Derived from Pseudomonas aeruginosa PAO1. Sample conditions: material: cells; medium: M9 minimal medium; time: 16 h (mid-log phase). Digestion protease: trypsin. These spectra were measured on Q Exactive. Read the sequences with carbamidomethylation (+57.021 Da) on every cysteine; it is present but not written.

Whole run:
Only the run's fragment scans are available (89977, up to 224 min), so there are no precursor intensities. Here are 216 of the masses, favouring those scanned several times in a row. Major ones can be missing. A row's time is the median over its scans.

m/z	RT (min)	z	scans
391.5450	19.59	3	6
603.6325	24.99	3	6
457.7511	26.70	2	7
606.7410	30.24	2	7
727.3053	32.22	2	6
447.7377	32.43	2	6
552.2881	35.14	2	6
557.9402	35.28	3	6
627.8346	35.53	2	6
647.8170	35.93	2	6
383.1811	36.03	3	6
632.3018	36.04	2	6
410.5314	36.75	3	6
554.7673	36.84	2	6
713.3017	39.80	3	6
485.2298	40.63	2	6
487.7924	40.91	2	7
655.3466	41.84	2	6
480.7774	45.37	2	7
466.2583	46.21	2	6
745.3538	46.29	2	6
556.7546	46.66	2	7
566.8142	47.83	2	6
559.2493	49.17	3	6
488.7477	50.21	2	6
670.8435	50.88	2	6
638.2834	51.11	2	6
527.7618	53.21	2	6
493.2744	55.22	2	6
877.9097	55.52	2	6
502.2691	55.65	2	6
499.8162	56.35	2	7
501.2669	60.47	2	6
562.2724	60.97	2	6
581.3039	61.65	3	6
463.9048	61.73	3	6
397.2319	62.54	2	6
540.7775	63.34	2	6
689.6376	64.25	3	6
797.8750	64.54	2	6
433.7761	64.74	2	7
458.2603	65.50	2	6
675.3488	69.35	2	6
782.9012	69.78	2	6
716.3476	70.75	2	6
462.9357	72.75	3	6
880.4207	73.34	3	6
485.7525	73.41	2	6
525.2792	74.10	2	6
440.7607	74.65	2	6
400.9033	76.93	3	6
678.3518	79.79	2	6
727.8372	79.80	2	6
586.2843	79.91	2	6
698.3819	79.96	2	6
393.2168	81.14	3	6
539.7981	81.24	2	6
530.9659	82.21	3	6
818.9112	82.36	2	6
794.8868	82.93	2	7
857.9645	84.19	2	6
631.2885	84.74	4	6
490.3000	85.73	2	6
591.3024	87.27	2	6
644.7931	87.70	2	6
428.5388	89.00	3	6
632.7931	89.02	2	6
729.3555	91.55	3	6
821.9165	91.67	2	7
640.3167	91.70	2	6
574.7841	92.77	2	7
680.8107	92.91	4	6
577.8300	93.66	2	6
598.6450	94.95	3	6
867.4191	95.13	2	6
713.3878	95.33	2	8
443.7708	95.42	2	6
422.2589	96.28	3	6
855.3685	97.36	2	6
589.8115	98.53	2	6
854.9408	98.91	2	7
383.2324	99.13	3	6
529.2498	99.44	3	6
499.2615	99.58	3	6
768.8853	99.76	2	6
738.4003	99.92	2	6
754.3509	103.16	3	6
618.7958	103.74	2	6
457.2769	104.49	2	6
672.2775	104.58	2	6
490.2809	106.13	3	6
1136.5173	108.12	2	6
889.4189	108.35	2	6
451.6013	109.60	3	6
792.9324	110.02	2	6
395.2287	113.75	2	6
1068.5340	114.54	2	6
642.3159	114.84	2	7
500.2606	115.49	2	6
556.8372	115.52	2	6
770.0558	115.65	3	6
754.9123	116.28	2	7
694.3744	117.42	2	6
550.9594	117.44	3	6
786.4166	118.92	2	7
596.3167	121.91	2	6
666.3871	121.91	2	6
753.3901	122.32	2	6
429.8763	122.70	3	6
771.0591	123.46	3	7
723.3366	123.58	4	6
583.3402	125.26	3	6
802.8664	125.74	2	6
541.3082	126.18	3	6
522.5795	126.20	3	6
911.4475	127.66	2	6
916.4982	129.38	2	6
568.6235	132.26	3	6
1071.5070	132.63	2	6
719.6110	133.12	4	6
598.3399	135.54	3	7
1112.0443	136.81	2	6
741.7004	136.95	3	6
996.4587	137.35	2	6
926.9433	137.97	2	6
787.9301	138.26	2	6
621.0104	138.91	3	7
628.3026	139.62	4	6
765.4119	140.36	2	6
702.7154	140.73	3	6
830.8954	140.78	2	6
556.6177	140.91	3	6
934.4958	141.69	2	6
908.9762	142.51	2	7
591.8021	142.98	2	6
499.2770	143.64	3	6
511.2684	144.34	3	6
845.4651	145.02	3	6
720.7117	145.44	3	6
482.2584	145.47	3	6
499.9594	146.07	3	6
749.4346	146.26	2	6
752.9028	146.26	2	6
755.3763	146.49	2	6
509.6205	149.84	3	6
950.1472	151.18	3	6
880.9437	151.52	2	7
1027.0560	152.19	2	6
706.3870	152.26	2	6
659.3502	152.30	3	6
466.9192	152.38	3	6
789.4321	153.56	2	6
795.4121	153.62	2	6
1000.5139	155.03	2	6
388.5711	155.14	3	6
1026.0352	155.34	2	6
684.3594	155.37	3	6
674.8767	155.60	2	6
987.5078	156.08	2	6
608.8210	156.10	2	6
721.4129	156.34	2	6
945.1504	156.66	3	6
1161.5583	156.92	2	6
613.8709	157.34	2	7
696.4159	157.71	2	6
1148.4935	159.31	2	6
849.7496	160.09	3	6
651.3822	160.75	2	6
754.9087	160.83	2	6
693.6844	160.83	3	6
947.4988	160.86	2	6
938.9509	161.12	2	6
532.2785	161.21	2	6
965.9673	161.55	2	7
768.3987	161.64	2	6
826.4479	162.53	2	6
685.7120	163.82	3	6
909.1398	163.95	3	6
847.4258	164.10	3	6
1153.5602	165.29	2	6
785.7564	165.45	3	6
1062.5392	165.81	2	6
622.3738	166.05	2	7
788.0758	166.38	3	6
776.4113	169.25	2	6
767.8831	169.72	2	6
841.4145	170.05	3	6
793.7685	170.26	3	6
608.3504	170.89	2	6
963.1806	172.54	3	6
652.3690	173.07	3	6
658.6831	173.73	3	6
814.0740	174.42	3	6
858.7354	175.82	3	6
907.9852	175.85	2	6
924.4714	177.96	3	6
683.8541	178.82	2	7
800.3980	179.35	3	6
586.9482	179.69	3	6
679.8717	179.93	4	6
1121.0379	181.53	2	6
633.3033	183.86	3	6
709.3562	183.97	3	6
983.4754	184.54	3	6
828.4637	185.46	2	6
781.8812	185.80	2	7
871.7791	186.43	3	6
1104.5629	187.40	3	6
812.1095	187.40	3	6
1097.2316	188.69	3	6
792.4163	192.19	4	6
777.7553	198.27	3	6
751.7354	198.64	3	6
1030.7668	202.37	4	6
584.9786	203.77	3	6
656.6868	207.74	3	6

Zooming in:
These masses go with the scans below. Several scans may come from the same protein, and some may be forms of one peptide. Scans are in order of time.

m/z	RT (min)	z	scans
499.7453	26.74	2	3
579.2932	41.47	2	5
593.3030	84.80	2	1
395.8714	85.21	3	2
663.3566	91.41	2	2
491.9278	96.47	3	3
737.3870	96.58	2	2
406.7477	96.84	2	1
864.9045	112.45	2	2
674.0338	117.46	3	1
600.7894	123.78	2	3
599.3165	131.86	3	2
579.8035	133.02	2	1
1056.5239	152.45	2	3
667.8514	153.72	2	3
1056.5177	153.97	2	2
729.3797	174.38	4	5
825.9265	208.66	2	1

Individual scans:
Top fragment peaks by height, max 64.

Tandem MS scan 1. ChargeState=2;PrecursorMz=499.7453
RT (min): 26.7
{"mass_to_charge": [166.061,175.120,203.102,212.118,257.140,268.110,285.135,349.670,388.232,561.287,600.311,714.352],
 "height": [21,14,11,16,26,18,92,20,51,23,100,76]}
Top hit: FHNPDNVR (0.99)
Protein: Glycine--tRNA ligase beta subunit (glyS, Q9I7B8)
What each peak is: y1 175.120 | y3 388.232 | y5 600.311 | y6 714.352 | b2 285.135 | a2 257.140

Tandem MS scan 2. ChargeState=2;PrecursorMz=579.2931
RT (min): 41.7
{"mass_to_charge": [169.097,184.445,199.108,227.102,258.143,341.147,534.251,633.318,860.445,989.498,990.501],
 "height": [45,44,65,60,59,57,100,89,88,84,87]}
Top hit: APENIVSGNEK (0.90)
Protein: Glycine--tRNA ligase beta subunit (glyS, Q9I7B8)
What each peak is: y5 534.251 | y6 633.318 | y8 860.445 | b2 169.097 | y2-H2O 258.143 | PE-CO internal 199.108 | PE internal 227.102 | PEN internal 341.147

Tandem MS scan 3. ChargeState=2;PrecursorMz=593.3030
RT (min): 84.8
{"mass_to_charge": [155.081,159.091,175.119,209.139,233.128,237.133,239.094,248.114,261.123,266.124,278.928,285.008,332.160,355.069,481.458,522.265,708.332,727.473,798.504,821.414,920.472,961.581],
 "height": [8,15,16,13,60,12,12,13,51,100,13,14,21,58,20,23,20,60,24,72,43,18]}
Top hit: GAHVLADFAER (0.99)
Protein: Glycine--tRNA ligase beta subunit (glyS, Q9I7B8)
What each peak is: y1 175.119 | y4 522.265 | y6 708.332 | y7 821.414 | y8 920.472 | b3 266.124 | b3-H2O 248.114 | HV-CO internal 209.139 | HV internal 237.133

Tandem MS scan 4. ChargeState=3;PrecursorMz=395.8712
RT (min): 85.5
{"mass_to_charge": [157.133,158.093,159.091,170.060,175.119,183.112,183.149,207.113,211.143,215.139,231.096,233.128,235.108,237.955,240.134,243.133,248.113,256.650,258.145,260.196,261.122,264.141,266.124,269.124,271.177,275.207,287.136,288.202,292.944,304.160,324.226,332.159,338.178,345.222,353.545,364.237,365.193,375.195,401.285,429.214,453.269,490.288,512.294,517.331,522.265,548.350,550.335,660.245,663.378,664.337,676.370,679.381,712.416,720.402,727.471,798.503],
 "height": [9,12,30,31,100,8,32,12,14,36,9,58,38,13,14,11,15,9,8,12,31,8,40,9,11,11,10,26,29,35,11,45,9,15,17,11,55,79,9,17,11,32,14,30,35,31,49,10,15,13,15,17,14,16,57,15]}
Same neutral mass as scan 3, at another charge. Recurring here: that scan's b3, y1 and y4.
Top hit: GAHVLADFAER (0.99)
Protein: Glycine--tRNA ligase beta subunit (glyS, Q9I7B8)
What each peak is: y1 175.119 | y2 304.160 | y3 375.195 | y4 522.265 | b3 266.124 | b4 365.193 | b7 664.337 | y1-NH3 158.093 | y2-NH3 287.136 | b3-H2O 248.113

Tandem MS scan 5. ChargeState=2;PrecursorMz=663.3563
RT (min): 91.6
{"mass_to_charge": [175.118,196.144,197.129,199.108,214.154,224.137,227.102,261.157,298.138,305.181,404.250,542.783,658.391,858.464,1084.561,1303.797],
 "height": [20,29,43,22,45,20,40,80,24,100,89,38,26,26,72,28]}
Top hit: QLPEAEALAAANK (0.90)
Protein: Glycine--tRNA ligase beta subunit (glyS, Q9I7B8)
What each peak is: y2 261.157 | y7 658.391 | y9 858.464 | y11 1084.561 | y11++ 542.783 | b2-H2O 224.137 | a2 214.154 | PE-CO internal 199.108 | PE internal 227.102 | PEA internal 298.138

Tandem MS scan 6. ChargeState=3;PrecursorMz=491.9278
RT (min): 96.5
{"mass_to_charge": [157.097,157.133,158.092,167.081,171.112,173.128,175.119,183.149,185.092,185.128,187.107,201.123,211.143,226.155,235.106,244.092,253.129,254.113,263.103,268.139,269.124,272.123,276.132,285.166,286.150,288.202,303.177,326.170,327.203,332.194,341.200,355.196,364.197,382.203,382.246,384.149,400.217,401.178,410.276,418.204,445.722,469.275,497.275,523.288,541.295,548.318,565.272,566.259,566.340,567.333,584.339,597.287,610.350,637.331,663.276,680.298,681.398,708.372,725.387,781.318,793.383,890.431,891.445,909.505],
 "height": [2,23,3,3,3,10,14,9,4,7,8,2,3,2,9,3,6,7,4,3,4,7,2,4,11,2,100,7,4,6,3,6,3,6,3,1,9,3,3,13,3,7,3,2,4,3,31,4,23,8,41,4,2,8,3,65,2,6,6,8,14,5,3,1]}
Top hit: ALKPSSPLDFDQR (0.99)
Protein: Glycine--tRNA ligase beta subunit (glyS, Q9I7B8)
What each peak is: y1 175.119 | y2 303.177 | y3 418.204 | y4 565.272 | y5 680.298 | y6 793.383 | y7 890.431 | y7++ 445.722 | b2 185.128 | b4 410.276 | b6 584.339 | b7 681.398 | b7++ 341.200 | b9 909.505 | y1-NH3 158.092 | y2-H2O 285.166 | y2-NH3 286.150 | y3-NH3 401.178 | y5-NH3 663.276 | b7-H2O++ 332.194 | a2 157.133 | PS-CO internal 157.097 | PS-H2O internal 167.081 | PL-CO internal 183.149 | PS internal 185.092 | PL internal 211.143 | KP internal 226.155 | DF-CO internal 235.106 | DQ internal 244.092 | PSS-H2O internal 254.113 | DF internal 263.103 | PSS internal 272.123 | PLD internal 326.170 | KPSS internal 400.217 | PSSPLD internal 597.287

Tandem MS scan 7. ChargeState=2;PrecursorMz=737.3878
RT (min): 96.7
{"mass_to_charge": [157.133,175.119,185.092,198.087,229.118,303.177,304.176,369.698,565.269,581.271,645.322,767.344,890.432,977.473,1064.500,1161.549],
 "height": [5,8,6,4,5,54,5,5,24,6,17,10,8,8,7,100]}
The same neutral mass as scan 6, in a different charge state and at about the same time. Recurring here: scan 6's y1, y2, y4 and y7.
Top hit: ALKPSSPLDFDQR (0.99)
Protein: Glycine--tRNA ligase beta subunit (glyS, Q9I7B8)
What each peak is: y1 175.119 | y2 303.177 | y4 565.269 | y7 890.432 | y8 977.473 | y9 1064.500 | y10 1161.549 | y10++ 581.271 | y11++ 645.322 | a2 157.133 | PS internal 185.092 | LD internal 229.118

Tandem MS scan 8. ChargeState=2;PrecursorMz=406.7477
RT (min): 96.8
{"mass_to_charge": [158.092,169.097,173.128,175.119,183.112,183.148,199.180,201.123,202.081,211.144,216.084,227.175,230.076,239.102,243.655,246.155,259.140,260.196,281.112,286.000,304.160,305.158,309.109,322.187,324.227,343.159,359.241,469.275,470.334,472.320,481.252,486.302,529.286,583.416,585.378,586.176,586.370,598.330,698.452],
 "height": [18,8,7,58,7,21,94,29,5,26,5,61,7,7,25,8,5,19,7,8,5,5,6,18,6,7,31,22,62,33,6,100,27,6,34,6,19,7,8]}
Top hit: NDLPLLK (0.90)
Protein: Phosphoserine phosphatase (PA3255, Q9HYY5)
What each peak is: y2 260.196 | y4 470.334 | y5 583.416 | y6 698.452 | b2 230.076 | b3 343.159 | a2 202.081

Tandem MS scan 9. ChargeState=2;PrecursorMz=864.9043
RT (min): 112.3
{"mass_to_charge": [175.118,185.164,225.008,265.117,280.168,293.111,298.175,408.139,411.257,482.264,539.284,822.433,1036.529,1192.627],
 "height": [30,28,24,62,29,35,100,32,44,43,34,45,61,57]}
Top hit: YEDEGVDVAVYQSVR (0.90)
Protein: Glycine--tRNA ligase beta subunit (glyS, Q9I7B8)
What each peak is: y1 175.118 | y7 822.433 | y9 1036.529 | y11 1192.627 | b2 293.111 | b3 408.139 | a2 265.117

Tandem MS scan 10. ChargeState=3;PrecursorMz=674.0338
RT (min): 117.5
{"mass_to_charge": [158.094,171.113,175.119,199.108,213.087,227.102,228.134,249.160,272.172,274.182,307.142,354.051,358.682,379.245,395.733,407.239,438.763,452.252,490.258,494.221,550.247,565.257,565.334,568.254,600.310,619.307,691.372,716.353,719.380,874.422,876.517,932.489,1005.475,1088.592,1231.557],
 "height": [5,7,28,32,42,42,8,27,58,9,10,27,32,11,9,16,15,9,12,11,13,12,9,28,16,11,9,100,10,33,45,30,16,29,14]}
Top hit: LVGHPNTVNPDPTLLAYAK (0.90)
Protein: Phosphoserine phosphatase (PA3255, Q9HYY5)
What each peak is: y4 452.252 | y5 565.334 | y8 876.517 | y8++ 438.763 | y10 1088.592 | b4 407.239 | b7 719.380 | b9 932.489 | a4 379.245
Another precursor seems to contribute: VATYDLQPEMSAPEVTDR, charge 3, m/z 674.65; its peaks: b2 171.113 | y1 175.119 | y4 490.258 | b5 550.247 | y5 619.307 | y6 716.353 | y8 874.422 | y11 1231.557

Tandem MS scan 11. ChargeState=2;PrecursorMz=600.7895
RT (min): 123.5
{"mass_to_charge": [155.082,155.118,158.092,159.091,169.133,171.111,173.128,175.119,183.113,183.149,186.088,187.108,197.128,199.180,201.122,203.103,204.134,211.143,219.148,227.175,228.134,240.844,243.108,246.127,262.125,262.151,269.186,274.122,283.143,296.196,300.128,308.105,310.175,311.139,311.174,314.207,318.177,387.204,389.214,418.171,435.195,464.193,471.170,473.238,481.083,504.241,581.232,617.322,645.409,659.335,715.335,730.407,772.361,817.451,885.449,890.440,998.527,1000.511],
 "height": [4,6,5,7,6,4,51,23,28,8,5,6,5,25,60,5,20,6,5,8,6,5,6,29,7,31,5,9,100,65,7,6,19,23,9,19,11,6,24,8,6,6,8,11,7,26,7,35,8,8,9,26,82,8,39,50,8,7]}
Top hit: YFCLLDANGK (0.99)
Protein: Glycine--tRNA ligase beta subunit (glyS, Q9I7B8)
What each peak is: y2 204.134 | y3 318.177 | y4 389.214 | y5 504.241 | y6 617.322 | y7 730.407 | y8 890.440 | b2 311.139 | b3 471.170 | y2-NH3 187.108 | a2 283.143 | ANG internal 243.108 | CLL internal 387.204
Another precursor seems to contribute: LSLLGGANYYK, charge 2, m/z 599.83; its peaks: b2 201.122 | y2 310.175 | b3 314.207 | y3 473.238 | y6 715.335 | y7 772.361 | y8 885.449 | y9 998.527

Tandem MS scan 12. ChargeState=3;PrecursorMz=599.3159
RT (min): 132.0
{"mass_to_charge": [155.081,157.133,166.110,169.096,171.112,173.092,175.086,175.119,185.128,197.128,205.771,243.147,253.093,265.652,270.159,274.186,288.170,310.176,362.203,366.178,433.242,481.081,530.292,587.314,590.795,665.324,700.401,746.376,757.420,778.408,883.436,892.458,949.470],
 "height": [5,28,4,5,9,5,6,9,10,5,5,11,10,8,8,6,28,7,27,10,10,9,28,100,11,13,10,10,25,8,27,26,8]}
Top hit: AILDHDINFGIGPAGTGK (0.99)
Protein: PhoH-like protein (PA3981, Q9HX38)
What each peak is: y4 362.203 | y5 433.242 | y6 530.292 | y6++ 265.652 | y7 587.314 | y8 700.401 | y9 757.420 | b2 185.128 | b6 665.324 | b7 778.408 | b8 892.458 | b15++ 746.376 | y4-NH3++ 173.092 | a2 157.133 | GP internal 155.081 | PA internal 169.096 | GI internal 171.112 | DH internal 253.093 | LDH internal 366.178

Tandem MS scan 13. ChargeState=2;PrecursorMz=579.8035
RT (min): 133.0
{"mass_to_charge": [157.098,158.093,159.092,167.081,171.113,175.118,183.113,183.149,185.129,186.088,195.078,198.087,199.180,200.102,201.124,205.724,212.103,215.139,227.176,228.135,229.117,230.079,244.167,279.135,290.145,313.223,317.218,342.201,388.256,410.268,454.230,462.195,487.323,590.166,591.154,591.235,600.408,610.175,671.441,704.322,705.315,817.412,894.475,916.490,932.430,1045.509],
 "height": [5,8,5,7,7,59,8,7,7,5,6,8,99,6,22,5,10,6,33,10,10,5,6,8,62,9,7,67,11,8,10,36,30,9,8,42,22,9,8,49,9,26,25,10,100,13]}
Top hit: LLDLLEGDDR (0.99)
Protein: Phosphoserine phosphatase (PA3255, Q9HYY5)
What each peak is: y1 175.118 | y2 290.145 | y4 462.195 | y5 591.235 | y6 704.322 | y7 817.412 | y8 932.430 | y9 1045.509 | b2 227.176 | b3 342.201 | y1-NH3 158.093 | a2 199.180 | LD-CO internal 201.124 | LD internal 229.117

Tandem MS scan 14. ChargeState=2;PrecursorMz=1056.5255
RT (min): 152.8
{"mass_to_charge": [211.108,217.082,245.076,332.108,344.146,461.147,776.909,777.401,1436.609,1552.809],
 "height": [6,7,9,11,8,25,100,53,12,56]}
Top hit: SEDEVPPNVDASLLVEAAEK (0.60)
Protein: Glycine--tRNA ligase beta subunit (glyS, Q9I7B8), if the peptide is right
What each peak is: y15 1552.809 | y15++ 776.909 | b2 217.082 | b3 332.108 | b4 461.147 | ED internal 245.076 | DEV internal 344.146

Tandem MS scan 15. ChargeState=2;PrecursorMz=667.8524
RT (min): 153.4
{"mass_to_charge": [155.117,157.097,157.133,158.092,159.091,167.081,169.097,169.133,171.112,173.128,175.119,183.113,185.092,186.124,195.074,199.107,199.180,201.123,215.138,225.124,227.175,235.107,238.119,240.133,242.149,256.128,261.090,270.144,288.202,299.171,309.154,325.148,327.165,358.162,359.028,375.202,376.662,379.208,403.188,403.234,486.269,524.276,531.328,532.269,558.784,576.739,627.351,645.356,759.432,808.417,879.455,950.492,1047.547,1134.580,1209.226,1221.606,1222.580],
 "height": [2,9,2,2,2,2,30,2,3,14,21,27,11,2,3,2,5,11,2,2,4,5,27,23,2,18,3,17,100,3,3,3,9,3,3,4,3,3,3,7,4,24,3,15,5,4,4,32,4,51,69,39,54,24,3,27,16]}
Top hit: ISSPAAYLEDLR (0.99)
Protein: Glycine--tRNA ligase beta subunit (glyS, Q9I7B8)
What each peak is: y1 175.119 | y2 288.202 | y3 403.234 | y4 532.269 | y5 645.356 | y6 808.417 | y7 879.455 | y8 950.492 | y9 1047.547 | y9++ 524.276 | y10 1134.580 | y11 1221.606 | b2 201.123 | y1-NH3 158.092 | y5-H2O 627.351 | y10-H2O++ 558.784 | b2-H2O 183.113 | b3-H2O 270.144 | a2 173.128 | SP-CO internal 157.097 | SP-H2O internal 167.081 | PA internal 169.097 | SP internal 185.092 | AY internal 235.107 | SPA-H2O internal 238.119 | PAA internal 240.133 | SPA internal 256.128 | SPAA internal 327.165 | LED internal 358.162

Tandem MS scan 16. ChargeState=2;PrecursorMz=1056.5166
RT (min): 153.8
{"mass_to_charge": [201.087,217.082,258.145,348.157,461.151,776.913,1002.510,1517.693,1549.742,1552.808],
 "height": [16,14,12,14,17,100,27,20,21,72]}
Top hit: SEDEVPPNVDASLLVEAAEK (0.60)
Protein: Glycine--tRNA ligase beta subunit (glyS, Q9I7B8), if the peptide is right
What each peak is: y15 1552.808 | y15++ 776.913 | b2 217.082 | b4 461.151 | y2-H2O 258.145 | EA internal 201.087

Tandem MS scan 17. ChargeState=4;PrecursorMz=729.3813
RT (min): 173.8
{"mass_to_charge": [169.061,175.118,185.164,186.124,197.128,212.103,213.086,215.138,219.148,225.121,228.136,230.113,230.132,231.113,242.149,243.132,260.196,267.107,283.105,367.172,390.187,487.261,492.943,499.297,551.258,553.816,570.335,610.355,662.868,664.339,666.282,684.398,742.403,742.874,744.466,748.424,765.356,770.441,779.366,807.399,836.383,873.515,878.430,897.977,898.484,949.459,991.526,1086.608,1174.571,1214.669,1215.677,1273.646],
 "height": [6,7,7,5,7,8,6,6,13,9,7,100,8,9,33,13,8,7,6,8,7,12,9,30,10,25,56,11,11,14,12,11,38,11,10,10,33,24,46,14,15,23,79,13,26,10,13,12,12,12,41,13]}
Top hit: unidentified

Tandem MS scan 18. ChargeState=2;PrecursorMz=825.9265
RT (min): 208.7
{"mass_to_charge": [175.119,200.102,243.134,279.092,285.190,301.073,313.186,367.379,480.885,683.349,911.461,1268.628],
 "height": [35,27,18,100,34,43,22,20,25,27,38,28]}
Top hit: AAGLAEQVLDFVFDR (0.90)
Protein: Glycine--tRNA ligase beta subunit (glyS, Q9I7B8)
What each peak is: y1 175.119 | y5 683.349 | y7 911.461 | b3 200.102 | b4 313.186 | a4 285.190

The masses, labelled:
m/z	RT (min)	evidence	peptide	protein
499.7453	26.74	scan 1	FHNPDNVR	glyS
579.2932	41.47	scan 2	APENIVSGNEK	glyS
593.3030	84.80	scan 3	GAHVLADFAER	glyS
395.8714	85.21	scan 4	GAHVLADFAER	glyS
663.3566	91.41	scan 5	QLPEAEALAAANK	glyS
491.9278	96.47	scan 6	ALKPSSPLDFDQR	glyS
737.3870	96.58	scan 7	ALKPSSPLDFDQR	glyS
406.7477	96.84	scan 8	NDLPLLK	Phosphoserine phosphatase (Q9HYY5)
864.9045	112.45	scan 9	YEDEGVDVAVYQSVR	glyS
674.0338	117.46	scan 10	LVGHPNTVNPDPTLLAYAK	Phosphoserine phosphatase (Q9HYY5)
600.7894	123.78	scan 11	YFCLLDANGK	glyS
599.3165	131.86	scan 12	AILDHDINFGIGPAGTGK	PhoH-like protein (Q9HX38)
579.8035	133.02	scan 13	LLDLLEGDDR	Phosphoserine phosphatase (Q9HYY5)
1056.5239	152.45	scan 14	SEDEVPPNVDASLLVEAAEK (uncertain)	glyS, if the peptide is right
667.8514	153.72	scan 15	ISSPAAYLEDLR	glyS
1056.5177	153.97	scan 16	SEDEVPPNVDASLLVEAAEK (uncertain)	glyS, if the peptide is right
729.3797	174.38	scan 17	unknown	-
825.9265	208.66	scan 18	AAGLAEQVLDFVFDR	glyS

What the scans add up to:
- Scans 1, 2, 3, 4, 5, 6, 7, 9, 11, 15 and 18: 9 peptides of Glycine--tRNA ligase beta subunit (glyS, Q9I7B8). These scans cover residues 187-217, 282-291, 306-316, 512-526, 531-558 and 567-579 of its 684 residues. Scans 14 and 16 may belong here too.
- Scans 8, 10 and 13: 3 peptides of Phosphoserine phosphatase (PA3255, Q9HYY5). These scans cover residues 135-144 and 157-182 of its 192 residues.